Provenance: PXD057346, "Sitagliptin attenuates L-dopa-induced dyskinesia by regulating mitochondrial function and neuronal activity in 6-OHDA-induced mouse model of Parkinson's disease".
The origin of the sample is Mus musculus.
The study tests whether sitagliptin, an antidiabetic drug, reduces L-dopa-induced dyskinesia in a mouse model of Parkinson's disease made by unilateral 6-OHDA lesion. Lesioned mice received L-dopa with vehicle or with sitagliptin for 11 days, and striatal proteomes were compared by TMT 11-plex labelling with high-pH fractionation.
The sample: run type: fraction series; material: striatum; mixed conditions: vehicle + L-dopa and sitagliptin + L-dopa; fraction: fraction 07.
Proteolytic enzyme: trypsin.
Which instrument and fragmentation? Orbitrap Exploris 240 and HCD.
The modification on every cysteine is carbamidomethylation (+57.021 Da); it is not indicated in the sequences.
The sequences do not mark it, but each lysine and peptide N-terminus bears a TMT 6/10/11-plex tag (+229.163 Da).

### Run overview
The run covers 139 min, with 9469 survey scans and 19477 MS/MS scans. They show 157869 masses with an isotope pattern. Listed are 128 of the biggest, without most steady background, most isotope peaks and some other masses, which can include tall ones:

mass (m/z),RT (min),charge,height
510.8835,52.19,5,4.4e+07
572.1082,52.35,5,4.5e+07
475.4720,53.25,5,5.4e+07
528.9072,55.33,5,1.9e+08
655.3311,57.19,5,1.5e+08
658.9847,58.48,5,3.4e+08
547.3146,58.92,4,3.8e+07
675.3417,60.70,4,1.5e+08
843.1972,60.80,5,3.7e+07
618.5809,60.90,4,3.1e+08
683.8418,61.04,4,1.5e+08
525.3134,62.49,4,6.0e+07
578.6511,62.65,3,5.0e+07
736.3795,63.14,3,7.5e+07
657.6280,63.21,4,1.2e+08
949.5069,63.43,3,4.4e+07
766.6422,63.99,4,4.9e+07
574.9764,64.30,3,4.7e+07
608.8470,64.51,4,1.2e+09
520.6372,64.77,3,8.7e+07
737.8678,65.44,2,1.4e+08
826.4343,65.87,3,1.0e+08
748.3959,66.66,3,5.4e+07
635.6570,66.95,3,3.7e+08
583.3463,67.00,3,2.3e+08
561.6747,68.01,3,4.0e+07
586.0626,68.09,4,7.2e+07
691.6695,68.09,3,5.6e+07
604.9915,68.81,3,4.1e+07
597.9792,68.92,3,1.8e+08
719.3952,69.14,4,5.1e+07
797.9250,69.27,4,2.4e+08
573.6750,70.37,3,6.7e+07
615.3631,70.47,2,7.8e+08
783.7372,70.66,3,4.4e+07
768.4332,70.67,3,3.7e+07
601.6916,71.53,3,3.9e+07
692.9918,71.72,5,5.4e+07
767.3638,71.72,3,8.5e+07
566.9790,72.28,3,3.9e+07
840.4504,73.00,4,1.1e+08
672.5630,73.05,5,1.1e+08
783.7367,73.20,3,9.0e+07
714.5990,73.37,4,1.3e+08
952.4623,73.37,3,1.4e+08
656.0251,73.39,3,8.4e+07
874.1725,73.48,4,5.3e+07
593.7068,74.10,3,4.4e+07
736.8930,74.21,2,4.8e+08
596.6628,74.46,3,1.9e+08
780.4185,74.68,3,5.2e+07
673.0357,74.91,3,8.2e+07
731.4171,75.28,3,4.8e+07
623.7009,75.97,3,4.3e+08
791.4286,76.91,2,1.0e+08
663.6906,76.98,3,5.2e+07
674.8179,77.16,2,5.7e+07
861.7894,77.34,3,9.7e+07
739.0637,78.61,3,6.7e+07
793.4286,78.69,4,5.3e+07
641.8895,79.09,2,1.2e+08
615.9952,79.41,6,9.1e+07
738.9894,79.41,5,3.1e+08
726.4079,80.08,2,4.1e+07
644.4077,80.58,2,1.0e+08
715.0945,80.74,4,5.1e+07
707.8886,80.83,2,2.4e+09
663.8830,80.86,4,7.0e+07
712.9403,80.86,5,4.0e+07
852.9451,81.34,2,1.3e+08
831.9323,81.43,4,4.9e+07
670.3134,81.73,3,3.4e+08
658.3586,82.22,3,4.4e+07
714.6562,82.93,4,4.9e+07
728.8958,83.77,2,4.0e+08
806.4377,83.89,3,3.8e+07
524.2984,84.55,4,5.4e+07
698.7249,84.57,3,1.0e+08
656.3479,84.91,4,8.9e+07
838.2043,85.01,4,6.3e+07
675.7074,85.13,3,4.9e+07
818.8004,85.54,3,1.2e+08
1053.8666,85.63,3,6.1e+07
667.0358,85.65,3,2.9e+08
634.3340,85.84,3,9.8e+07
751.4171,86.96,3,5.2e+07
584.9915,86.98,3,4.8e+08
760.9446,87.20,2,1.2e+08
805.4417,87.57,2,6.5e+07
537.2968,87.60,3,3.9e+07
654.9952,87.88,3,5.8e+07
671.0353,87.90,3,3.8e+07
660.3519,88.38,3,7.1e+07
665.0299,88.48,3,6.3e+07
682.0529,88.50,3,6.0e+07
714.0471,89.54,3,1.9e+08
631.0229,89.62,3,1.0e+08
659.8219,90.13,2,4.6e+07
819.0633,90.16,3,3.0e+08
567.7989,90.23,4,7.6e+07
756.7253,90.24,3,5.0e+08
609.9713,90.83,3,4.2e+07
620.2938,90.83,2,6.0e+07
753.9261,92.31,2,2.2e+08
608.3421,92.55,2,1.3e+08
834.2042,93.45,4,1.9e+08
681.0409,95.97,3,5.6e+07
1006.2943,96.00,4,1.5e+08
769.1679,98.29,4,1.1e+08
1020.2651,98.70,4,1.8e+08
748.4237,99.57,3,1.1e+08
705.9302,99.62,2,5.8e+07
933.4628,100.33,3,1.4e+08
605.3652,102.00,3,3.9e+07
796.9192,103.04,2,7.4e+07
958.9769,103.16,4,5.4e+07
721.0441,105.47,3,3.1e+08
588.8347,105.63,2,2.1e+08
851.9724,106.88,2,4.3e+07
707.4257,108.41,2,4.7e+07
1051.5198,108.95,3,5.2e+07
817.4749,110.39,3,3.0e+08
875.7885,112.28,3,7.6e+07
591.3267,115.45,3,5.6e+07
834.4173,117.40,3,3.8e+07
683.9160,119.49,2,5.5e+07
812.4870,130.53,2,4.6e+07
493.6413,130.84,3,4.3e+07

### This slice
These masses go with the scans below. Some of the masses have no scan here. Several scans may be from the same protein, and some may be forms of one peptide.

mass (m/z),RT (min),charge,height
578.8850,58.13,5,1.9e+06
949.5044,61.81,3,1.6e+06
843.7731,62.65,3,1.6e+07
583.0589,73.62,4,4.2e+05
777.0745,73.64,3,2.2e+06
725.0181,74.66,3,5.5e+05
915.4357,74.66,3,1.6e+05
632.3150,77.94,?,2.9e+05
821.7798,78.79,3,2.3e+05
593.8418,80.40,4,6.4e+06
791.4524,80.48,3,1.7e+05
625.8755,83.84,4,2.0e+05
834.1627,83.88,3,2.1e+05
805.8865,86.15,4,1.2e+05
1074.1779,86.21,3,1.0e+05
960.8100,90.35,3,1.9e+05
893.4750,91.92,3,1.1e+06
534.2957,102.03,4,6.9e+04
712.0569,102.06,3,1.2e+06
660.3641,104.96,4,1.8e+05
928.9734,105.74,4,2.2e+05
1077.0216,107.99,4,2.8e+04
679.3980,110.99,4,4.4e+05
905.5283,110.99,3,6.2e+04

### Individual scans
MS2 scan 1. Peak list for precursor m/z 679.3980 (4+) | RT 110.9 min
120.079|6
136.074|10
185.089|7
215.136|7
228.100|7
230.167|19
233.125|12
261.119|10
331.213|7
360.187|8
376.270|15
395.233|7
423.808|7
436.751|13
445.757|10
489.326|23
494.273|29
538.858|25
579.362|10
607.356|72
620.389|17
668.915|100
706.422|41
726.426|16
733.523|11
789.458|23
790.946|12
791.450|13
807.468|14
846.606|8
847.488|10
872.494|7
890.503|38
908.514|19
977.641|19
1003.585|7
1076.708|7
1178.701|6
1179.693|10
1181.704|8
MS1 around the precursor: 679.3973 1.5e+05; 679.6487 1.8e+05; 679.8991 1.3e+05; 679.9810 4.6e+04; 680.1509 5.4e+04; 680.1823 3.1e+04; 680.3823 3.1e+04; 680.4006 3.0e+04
Best hit: TYIVTTILEDPYVMLKK 0.99
Annotation: 376.270 (y_1); 733.523 (y_2); 846.606 (y_3); 423.808 (y_3++); 977.641 (y_4); 489.326 (y_4++); 1076.708 (y_5); 538.858 (y_5++); 620.389 (y_6++); 668.915 (y_7++); 726.426 (y_8++); 790.946 (y_9++); 847.488 (y_10++); 331.213 (b_1); 494.273 (b_2); 607.356 (b_3); 706.422 (b_4); 807.468 (b_5); 908.514 (b_6); 789.458 (b_5-H2O); 890.503 (b_6-H2O); 1003.585 (b_7-H2O); 579.362 (a_3); 215.136 (internal-TI); 233.125 (internal-PY-CO); 261.119 (internal-PY); 360.187 (internal-PYV); 136.074 (immonium Y); 230.167 (cleaved tag); 791.450 (y_9++ iso1)

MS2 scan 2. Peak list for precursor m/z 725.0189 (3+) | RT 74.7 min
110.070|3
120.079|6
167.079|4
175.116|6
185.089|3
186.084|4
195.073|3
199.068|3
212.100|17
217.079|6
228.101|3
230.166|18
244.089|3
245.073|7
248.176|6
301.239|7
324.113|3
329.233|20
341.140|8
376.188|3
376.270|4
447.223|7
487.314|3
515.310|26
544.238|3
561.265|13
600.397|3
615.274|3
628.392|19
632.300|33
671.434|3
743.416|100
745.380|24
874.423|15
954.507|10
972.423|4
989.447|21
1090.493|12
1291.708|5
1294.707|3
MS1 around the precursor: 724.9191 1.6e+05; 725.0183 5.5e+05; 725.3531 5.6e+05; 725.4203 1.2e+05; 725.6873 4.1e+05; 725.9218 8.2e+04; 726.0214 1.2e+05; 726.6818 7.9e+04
Best hit: VWLDPNETN(+0.98)EIANANSR 0.99
Annotation: 175.116 (y_1); 376.188 (y_3); 447.223 (y_4); 561.265 (y_5); 632.300 (y_6); 745.380 (y_7); 874.423 (y_8); 989.447 (y_9); 1090.493 (y_10); 329.233 (b_1); 515.310 (b_2); 628.392 (b_3); 743.416 (b_4); 954.507 (b_6); 544.238 (y_5-NH3); 615.274 (y_6-NH3); 972.423 (y_9-NH3); 301.239 (a_1); 487.314 (a_2); 600.397 (a_3); 186.084 (internal-AN); 199.068 (internal-TN(+0.98)-H2O); 212.100 (internal-PN); 217.079 (internal-TN(+0.98)); 244.089 (internal-NE); 245.073 (internal-N(+0.98)E); 341.140 (internal-PNE); 230.166 (cleaved tag)

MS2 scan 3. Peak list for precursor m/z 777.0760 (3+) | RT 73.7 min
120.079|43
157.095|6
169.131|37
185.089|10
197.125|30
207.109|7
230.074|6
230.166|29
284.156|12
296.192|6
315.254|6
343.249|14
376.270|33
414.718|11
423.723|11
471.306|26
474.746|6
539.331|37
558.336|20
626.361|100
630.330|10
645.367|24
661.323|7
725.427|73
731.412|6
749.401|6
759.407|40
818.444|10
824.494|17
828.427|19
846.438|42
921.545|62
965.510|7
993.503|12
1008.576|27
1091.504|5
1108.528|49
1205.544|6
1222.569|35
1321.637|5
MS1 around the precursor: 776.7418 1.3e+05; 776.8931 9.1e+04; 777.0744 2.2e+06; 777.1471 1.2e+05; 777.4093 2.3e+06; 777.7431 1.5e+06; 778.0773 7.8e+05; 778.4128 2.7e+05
Best hit: IQSSNSFDNVSPVVSYK 0.99
Annotation: 376.270 (y_1); 539.331 (y_2); 626.361 (y_3); 725.427 (y_4); 824.494 (y_5); 921.545 (y_6); 1008.576 (y_7); 343.249 (b_1); 471.306 (b_2); 558.336 (b_3); 645.367 (b_4); 759.407 (b_5); 846.438 (b_6); 993.503 (b_7); 1108.528 (b_8); 1222.569 (b_9); 1321.637 (b_10); 828.427 (b_6-H2O); 1091.504 (b_8-NH3); 1205.544 (b_9-NH3); 315.254 (a_1); 731.412 (a_5); 818.444 (a_6); 965.510 (a_7); 157.095 (internal-SP-CO); 169.131 (internal-PV-CO); 185.089 (internal-SP); 197.125 (internal-PV); 230.074 (internal-DN); 284.156 (internal-VSP); 296.192 (internal-PVV); 120.079 (immonium F); 230.166 (cleaved tag)

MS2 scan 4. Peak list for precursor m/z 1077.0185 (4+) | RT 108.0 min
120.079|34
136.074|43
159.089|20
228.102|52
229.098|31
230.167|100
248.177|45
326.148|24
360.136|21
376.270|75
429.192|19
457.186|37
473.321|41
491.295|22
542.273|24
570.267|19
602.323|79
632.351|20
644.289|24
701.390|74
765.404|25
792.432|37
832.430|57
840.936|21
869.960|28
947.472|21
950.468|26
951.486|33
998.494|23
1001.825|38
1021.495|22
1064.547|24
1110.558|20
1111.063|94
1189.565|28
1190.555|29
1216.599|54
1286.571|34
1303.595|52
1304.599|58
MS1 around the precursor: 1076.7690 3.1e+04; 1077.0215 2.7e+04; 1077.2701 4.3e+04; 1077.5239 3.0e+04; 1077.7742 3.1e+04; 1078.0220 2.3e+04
Best hit: ISGDVMNENNPPMMLPNGYVYGYN(+0.98)SLLSIRQDDK picked at isotope +1 0.70 or ISGDVMNENNPPMMLPN(+0.98)GYVYGYN(+0.98)SLLSIRQDDK 0.05 or another sequence or form 0.25
Annotation for the first candidate: 376.270 (y_1); 491.295 (y_2); 869.960 (y_13++); 951.486 (y_14++); 1111.063 (y_17++); 1216.599 (y_19++); 602.323 (b_4); 701.390 (b_5); 832.430 (b_6); 1189.565 (b_9); 1303.595 (b_10); 1286.571 (b_10-NH3); 229.098 (internal-PM); 326.148 (internal-PPM); 360.136 (internal-PMM); 457.186 (internal-PPMM); 570.267 (internal-PPMML); 136.074 (immonium Y); 230.167 (cleaved tag); 1304.599 (b_10 iso1)

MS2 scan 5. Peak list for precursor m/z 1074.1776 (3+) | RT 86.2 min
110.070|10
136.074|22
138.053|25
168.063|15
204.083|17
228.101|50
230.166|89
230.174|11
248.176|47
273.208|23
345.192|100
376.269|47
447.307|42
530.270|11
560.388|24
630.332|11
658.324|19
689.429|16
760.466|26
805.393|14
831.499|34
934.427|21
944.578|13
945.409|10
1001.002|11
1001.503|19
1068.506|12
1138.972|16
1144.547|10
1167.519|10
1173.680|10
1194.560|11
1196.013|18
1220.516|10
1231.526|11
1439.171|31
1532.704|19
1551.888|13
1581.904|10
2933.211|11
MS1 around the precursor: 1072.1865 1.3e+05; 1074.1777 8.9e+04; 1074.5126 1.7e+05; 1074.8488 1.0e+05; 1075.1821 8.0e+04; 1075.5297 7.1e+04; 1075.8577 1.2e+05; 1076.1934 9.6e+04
Best hit: N(+0.98)ANQFEGNDRYEGYCVELAAEIAK 0.98
Annotation: 376.269 (y_1); 447.307 (y_2); 560.388 (y_3); 689.429 (y_4); 760.466 (y_5); 831.499 (y_6); 944.578 (y_7); 1001.002 (y_15++); 345.192 (b_1); 530.270 (b_3); 658.324 (b_4); 805.393 (b_5); 934.427 (b_6); 1220.516 (b_9); 1138.972 (b_17++); 630.332 (a_4); 1068.506 (precursor-NH3+++); 136.074 (immonium Y); 230.166 (cleaved tag); 1001.503 (y_15++ iso1)

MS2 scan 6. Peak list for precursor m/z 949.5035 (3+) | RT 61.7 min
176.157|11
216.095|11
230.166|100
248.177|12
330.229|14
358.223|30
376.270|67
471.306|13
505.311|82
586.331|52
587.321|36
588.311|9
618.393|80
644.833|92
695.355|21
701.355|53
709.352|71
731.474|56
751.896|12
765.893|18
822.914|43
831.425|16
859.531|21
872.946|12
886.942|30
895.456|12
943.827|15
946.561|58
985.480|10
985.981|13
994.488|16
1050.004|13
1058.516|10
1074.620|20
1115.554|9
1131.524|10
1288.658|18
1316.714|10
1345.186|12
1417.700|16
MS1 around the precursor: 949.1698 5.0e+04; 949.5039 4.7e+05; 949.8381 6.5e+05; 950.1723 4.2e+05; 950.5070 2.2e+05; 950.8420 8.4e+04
Best hit: QLDDKDDEINQQSQLIEK 0.99
Annotation: 376.270 (y_1); 505.311 (y_2); 618.393 (y_3); 731.474 (y_4); 859.531 (y_5); 946.561 (y_6); 1074.620 (y_7); 1316.714 (y_9); 358.223 (b_1); 471.306 (b_2); 586.331 (b_3); 701.355 (b_4); 587.321 (b_6++); 1288.658 (b_7); 644.833 (b_7++); 1417.700 (b_8); 709.352 (b_8++); 765.893 (b_9++); 822.914 (b_10++); 886.942 (b_11++); 994.488 (b_13++); 1058.516 (b_14++); 985.480 (b_13-H2O++); 985.981 (b_13-NH3++); 1050.004 (b_14-NH3++); 330.229 (a_1); 943.827 (precursor-NH3+++); 216.095 (internal-QS); 588.311 (internal-DDK); 230.166 (cleaved tag)

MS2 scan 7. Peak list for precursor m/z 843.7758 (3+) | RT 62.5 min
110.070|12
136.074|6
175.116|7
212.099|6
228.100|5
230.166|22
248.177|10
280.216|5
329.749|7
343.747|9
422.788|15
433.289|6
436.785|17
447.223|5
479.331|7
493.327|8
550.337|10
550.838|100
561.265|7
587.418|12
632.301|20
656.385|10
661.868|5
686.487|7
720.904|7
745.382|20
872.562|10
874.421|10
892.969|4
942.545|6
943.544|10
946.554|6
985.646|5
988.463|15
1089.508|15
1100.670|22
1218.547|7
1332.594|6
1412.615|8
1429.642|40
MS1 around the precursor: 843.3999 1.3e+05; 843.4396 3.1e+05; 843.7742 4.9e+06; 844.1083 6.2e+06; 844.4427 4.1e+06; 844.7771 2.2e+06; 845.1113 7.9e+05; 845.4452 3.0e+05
Compared with scan 2, this peptide measures about 356.27 Da heavier. The peaks in common include that scan's y_1, y_4, y_5, y_6, y_7 and y_8.
Best hit: KVWLDPNETNEIANANSR 0.99
Annotation: 175.116 (y_1); 447.223 (y_4); 561.265 (y_5); 632.301 (y_6); 745.382 (y_7); 874.421 (y_8); 988.463 (y_9); 1089.508 (y_10); 1218.547 (y_11); 1332.594 (y_12); 1429.642 (y_13); 587.418 (b_1); 686.487 (b_2); 343.747 (b_2++); 872.562 (b_3); 436.785 (b_3++); 985.646 (b_4); 493.327 (b_4++); 1100.670 (b_5); 550.838 (b_5++); 656.385 (b_7++); 720.904 (b_8++); 892.969 (b_11++); 1412.615 (y_13-NH3); 212.099 (internal-PN); 230.166 (cleaved tag)

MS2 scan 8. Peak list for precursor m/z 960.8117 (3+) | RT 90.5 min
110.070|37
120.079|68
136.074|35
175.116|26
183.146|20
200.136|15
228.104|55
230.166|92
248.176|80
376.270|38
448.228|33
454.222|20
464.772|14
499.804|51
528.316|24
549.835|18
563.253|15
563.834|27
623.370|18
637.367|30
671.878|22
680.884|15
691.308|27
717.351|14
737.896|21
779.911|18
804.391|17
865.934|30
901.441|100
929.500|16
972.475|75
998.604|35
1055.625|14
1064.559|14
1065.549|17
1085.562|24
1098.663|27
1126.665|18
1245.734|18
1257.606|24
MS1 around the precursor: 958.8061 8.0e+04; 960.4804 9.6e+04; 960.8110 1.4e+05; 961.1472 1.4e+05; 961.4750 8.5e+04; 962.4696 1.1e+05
Best hit: LRLVATDGAFSM(+15.99)DGDIAPLQDICR picked at isotope +1 0.99
Annotation: 175.116 (y_1); 448.228 (y_3); 563.253 (y_4); 691.308 (y_5); 804.391 (y_6); 901.441 (y_7); 972.475 (y_8); 1085.562 (y_9); 1257.606 (y_11); 998.604 (b_7); 499.804 (b_7++); 1055.625 (b_8); 528.316 (b_8++); 1126.665 (b_9); 563.834 (b_9++); 637.367 (b_10++); 680.884 (b_11++); 671.878 (b_11-H2O++); 1098.663 (a_9); 454.222 (internal-PLQD); 120.079 (immonium F); 230.166 (cleaved tag)

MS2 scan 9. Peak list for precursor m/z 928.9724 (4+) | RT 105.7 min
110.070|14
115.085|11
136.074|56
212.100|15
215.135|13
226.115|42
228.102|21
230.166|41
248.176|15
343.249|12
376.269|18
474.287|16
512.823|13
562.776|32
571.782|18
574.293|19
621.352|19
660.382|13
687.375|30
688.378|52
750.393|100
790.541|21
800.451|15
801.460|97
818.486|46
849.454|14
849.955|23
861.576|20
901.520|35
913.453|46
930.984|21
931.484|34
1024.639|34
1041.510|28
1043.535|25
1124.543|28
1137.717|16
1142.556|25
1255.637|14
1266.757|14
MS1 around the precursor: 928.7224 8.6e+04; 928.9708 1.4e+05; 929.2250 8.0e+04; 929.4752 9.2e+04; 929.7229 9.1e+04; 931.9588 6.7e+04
Best hit: LMFEYQTLLEEPQYGENMEIYAGKK picked at isotope +1 0.95
Annotation: 376.269 (y_1); 790.541 (y_3); 861.576 (y_4); 1024.639 (y_5); 512.823 (y_5++); 1137.717 (y_6); 1266.757 (y_7); 849.454 (y_11++); 930.984 (y_12++); 1043.535 (y_14++); 343.249 (b_1); 474.287 (b_2); 621.352 (b_3); 750.393 (b_4); 913.453 (b_5); 1041.510 (b_6); 1142.556 (b_7); 1255.637 (b_8); 1124.543 (b_7-H2O); 215.135 (internal-TL); 226.115 (internal-PQ); 136.074 (immonium Y); 230.166 (cleaved tag); 849.955 (y_11++ iso1); 931.484 (y_12++ iso1)

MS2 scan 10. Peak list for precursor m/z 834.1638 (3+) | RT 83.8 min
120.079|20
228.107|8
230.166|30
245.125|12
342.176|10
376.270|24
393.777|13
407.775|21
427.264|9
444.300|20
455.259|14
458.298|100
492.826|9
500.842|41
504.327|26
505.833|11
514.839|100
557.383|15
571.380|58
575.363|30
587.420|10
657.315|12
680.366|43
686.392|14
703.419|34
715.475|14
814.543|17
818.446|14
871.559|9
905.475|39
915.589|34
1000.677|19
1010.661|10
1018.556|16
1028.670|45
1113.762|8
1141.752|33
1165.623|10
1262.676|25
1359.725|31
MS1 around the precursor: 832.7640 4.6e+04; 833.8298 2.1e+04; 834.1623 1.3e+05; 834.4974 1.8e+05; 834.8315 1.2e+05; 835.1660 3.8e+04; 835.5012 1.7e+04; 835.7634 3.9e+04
Best hit: KQVTLLPPFLSDQAQK 0.99
Annotation: 376.270 (y_1); 504.327 (y_2); 575.363 (y_3); 703.419 (y_4); 818.446 (y_5); 905.475 (y_6); 1018.556 (y_7); 1165.623 (y_8); 1262.676 (y_9); 1359.725 (y_10); 680.366 (y_10++); 587.420 (b_1); 715.475 (b_2); 814.543 (b_3); 407.775 (b_3++); 915.589 (b_4); 458.298 (b_4++); 1028.670 (b_5); 514.839 (b_5++); 1141.752 (b_6); 571.380 (b_6++); 686.392 (y_4-NH3); 1010.661 (b_5-H2O); 505.833 (b_5-H2O++); 1000.677 (a_5); 1113.762 (a_6); 245.125 (internal-PF); 342.176 (internal-PPF); 455.259 (internal-LPPF); 657.315 (internal-PPFLSD); 120.079 (immonium F); 230.166 (cleaved tag)

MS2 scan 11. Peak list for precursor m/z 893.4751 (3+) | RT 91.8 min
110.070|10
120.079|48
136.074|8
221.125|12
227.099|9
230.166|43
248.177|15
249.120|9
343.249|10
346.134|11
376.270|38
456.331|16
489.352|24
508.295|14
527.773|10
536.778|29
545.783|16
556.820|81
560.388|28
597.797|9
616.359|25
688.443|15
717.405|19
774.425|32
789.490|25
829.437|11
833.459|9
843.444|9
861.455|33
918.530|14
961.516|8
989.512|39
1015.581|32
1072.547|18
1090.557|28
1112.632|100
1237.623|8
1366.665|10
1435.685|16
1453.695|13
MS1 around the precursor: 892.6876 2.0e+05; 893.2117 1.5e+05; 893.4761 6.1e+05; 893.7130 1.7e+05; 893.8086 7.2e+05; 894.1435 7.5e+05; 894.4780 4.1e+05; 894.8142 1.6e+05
Best hit: LLCTGSQTFESLPPETQALK 0.99
Annotation: 376.270 (y_1); 489.352 (y_2); 560.388 (y_3); 688.443 (y_4); 789.490 (y_5); 918.530 (y_6); 1015.581 (y_7); 508.295 (y_7++); 1112.632 (y_8); 556.820 (y_8++); 343.249 (b_1); 456.331 (b_2); 616.359 (b_3); 717.405 (b_4); 774.425 (b_5); 861.455 (b_6); 989.512 (b_7); 1090.557 (b_8); 1237.623 (b_9); 1366.665 (b_10); 1453.695 (b_11); 843.444 (b_6-H2O); 1072.547 (b_8-H2O); 1435.685 (b_11-H2O); 833.459 (a_6); 961.516 (a_7); 221.125 (internal-TF-CO); 227.099 (internal-PE); 249.120 (internal-TF); 120.079 (immonium F); 230.166 (cleaved tag)

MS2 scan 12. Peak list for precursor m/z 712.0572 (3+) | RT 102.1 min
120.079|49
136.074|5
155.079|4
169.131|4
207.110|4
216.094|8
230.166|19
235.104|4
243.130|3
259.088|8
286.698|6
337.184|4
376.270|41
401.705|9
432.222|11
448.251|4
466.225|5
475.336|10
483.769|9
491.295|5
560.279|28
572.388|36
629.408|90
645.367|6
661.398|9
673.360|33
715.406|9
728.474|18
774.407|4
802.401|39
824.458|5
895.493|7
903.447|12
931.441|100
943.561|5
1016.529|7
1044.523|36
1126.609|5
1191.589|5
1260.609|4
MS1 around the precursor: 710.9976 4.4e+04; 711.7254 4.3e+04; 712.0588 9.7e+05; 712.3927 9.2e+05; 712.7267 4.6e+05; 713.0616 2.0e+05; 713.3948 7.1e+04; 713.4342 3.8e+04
Best hit: SDQLEELFSQVGPVK 0.99
Annotation: 376.270 (y_1); 475.336 (y_2); 572.388 (y_3); 286.698 (y_3++); 629.408 (y_4); 728.474 (y_5); 943.561 (y_7); 432.222 (b_2); 560.279 (b_3); 673.360 (b_4); 802.401 (b_5); 931.441 (b_6); 1044.523 (b_7); 1191.589 (b_8); 1260.609 (b_9-H2O); 645.367 (a_4); 774.407 (a_5); 903.447 (a_6); 1016.529 (a_7); 155.079 (internal-GP); 207.110 (internal-FS-CO); 216.094 (internal-SQ); 235.104 (internal-FS); 243.130 (internal-LE); 259.088 (internal-EE); 120.079 (immonium F); 230.166 (cleaved tag)

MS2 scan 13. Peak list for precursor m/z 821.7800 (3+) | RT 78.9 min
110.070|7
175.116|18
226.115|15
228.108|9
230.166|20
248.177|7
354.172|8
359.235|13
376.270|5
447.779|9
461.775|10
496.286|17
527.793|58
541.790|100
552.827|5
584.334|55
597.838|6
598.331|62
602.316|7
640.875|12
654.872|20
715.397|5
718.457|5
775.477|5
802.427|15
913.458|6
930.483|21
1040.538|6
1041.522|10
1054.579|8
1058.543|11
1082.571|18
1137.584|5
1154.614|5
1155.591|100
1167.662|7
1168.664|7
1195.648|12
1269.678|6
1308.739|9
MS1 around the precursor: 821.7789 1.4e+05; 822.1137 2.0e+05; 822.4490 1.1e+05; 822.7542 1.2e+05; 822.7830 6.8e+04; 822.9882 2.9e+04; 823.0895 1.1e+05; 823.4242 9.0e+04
Best hit: MKGFCLIPQQSINEAIR 0.99
Annotation: 175.116 (y_1); 359.235 (y_3); 602.316 (y_5); 715.397 (y_6); 802.427 (y_7); 930.483 (y_8); 1058.543 (y_9); 1155.591 (y_10); 718.457 (b_2); 775.477 (b_3); 461.775 (b_4++); 1082.571 (b_5); 541.790 (b_5++); 1195.648 (b_6); 598.331 (b_6++); 1308.739 (b_7); 654.872 (b_7++); 913.458 (y_8-NH3); 1040.538 (y_9-H2O); 1041.522 (y_9-NH3); 1137.584 (y_10-H2O); 1054.579 (a_5); 1167.662 (a_6); 226.115 (internal-PQ); 354.172 (internal-PQQ); 230.166 (cleaved tag); 1168.664 (a_6 iso1)

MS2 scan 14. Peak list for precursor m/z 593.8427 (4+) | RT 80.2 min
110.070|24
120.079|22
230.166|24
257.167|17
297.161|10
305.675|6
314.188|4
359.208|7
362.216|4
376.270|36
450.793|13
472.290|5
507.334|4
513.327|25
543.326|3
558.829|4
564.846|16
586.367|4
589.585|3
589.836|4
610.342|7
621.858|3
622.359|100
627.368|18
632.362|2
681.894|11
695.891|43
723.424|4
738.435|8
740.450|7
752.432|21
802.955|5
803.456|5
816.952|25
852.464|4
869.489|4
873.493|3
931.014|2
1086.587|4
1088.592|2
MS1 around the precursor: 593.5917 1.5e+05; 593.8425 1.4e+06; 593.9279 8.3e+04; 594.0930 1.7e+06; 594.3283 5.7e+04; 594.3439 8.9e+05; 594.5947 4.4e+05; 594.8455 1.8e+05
Best hit: EIAKLDDFLELNHK 0.99
Annotation: 376.270 (y_1); 513.327 (y_2); 257.167 (y_2++); 627.368 (y_3); 314.188 (y_3++); 740.450 (y_4); 869.489 (y_5); 359.208 (b_1); 472.290 (b_2); 543.326 (b_3); 450.793 (b_4++); 507.334 (b_5++); 564.846 (b_6++); 622.359 (b_7++); 695.891 (b_8++); 752.432 (b_9++); 816.952 (b_10++); 873.493 (b_11++); 610.342 (y_3-NH3); 305.675 (y_3-NH3++); 723.424 (y_4-NH3); 362.216 (y_4-NH3++); 852.464 (y_5-NH3); 589.585 (precursor-NH3++++); 586.367 (internal-KLD); 110.070 (immonium H); 120.079 (immonium F); 230.166 (cleaved tag); 589.836 (precursor-NH3++++ iso1)

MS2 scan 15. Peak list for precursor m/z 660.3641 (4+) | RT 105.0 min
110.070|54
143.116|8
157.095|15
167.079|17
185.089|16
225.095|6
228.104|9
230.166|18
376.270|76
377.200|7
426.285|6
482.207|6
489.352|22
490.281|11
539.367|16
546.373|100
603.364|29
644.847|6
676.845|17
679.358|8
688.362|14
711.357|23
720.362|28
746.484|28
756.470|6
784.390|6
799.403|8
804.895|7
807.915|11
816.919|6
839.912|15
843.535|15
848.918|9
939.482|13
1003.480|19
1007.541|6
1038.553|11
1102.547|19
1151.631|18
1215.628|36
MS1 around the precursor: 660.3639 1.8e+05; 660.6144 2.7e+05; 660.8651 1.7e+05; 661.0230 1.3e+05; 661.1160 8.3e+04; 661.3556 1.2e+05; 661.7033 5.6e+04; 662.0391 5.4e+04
Best hit: M(+15.99)LIS(-18.01)SEDVLHSWAVPSLGLK 0.30 or M(+15.99)LISS(-18.01)EDVLHSWAVPSLGLK 0.30 or M(+15.99)LISSED(-18.01)VLHSWAVPSLGLK 0.20 or M(+15.99)LISSE(-18.01)DVLHSWAVPSLGLK 0.10
The doubt is over which residue is modified.
Annotation for the first candidate: 376.270 (y_1); 489.352 (y_2); 546.373 (y_3); 746.484 (y_5); 843.535 (y_6); 679.358 (y_17+++); 377.200 (b_1); 490.281 (b_2); 603.364 (b_3); 1003.480 (b_7); 1102.547 (b_8); 1215.628 (b_9); 676.845 (b_10++); 720.362 (b_11++); 848.918 (b_13++); 426.285 (b_2-CH4SO); 539.367 (b_3-CH4SO); 939.482 (b_7-CH4SO); 1038.553 (b_8-CH4SO); 1151.631 (b_9-CH4SO); 711.357 (b_11-H2O++); 839.912 (b_13-H2O++); 157.095 (internal-PS-CO); 167.079 (internal-PS-H2O); 185.089 (internal-PS); 225.095 (internal-HS); 482.207 (internal-HSWA); 110.070 (immonium H); 230.166 (cleaved tag)

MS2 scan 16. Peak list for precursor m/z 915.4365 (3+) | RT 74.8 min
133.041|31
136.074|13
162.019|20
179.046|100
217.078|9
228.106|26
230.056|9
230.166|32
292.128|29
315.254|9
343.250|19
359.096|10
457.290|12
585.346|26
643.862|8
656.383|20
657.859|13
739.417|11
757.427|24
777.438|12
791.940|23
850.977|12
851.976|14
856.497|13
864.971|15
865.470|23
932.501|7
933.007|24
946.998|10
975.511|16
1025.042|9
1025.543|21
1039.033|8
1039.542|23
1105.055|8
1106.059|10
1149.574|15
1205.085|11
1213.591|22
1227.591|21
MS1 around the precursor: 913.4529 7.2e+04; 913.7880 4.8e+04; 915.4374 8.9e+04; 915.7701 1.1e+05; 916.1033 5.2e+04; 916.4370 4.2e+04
Best hit: LNQATVTSNRPGLFYGQCSEIC 0.90
Annotation: 179.046 (y_1); 292.128 (y_2); 343.250 (b_1); 457.290 (b_2); 585.346 (b_3); 656.383 (b_4); 757.427 (b_5); 856.497 (b_6); 657.859 (b_10++); 864.971 (b_14++); 1039.033 (b_17++); 739.417 (b_5-H2O); 315.254 (a_1); 217.078 (internal-SE); 133.041 (immonium C(cam)); 136.074 (immonium Y); 230.166 (cleaved tag); 865.470 (b_14++ iso1)

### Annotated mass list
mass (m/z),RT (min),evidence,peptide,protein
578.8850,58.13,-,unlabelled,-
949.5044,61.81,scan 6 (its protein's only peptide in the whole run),QLDDKDDEINQQSQLIEK,Kif5a (rests on one peptide)
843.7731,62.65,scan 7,KVWLDPNETNEIANANSR,Rpl19
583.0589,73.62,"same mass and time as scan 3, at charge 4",IQSSNSFDNVSPVVSYK,Itgav
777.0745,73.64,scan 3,IQSSNSFDNVSPVVSYK,Itgav
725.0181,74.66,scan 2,VWLDPNETN(+0.98)EIANANSR,Rpl19
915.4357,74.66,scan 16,LNQATVTSNRPGLFYGQCSEIC,Mtco2
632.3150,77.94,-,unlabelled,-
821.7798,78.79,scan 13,MKGFCLIPQQSINEAIR,Gria1
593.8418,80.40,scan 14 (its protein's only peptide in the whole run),EIAKLDDFLELNHK,Ublcp1 (rests on one peptide)
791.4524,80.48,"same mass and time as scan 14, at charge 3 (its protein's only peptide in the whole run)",EIAKLDDFLELNHK,Ublcp1 (rests on one peptide)
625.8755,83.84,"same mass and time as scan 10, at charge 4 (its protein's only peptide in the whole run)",KQVTLLPPFLSDQAQK,Sema4d (rests on one peptide)
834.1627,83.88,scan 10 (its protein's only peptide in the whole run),KQVTLLPPFLSDQAQK,Sema4d (rests on one peptide)
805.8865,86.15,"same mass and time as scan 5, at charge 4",N(+0.98)ANQFEGNDRYEGYCVELAAEIAK,Gria1
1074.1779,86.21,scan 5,N(+0.98)ANQFEGNDRYEGYCVELAAEIAK,Gria1
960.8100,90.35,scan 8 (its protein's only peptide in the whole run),LRLVATDGAFSM(+15.99)DGDIAPLQDICR picked at isotope +1,Gcat (rests on one peptide)
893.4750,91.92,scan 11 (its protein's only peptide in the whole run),LLCTGSQTFESLPPETQALK,Efl1 (rests on one peptide)
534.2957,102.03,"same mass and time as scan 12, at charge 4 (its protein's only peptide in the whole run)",SDQLEELFSQVGPVK,Rbm28 (rests on one peptide)
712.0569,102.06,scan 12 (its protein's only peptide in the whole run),SDQLEELFSQVGPVK,Rbm28 (rests on one peptide)
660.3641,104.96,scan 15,M(+15.99)LIS(-18.01)SEDVLHSWAVPSLGLK (site uncertain),Mtco2
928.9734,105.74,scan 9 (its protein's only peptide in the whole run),LMFEYQTLLEEPQYGENMEIYAGKK picked at isotope +1,Babam2 (rests on one peptide)
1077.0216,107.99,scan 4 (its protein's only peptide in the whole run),ISGDVMNENNPPMMLPNGYVYGYN(+0.98)SLLSIRQDDK picked at isotope +1 (uncertain),"Maea, if the peptide is right (rests on one peptide)"
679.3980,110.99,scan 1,TYIVTTILEDPYVMLKK,Gria1
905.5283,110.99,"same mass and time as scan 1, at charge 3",TYIVTTILEDPYVMLKK,Gria1

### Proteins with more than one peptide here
- Scans 1, 5 and 13: 3 peptides of Glutamate receptor 1 (Gria1, P23818). These scans cover residues 408-448 and 839-855 of its 907 residues.
- Scans 2 and 7: 2 peptides of Large ribosomal subunit protein eL19 (Rpl19, P84099). These scans cover residues 21-38 of its 196 residues.
- Scans 15 and 16: 2 peptides of Cytochrome c oxidase subunit 2 (Mtco2, P00405). These scans cover residues 152-171 and 179-200 of its 227 residues.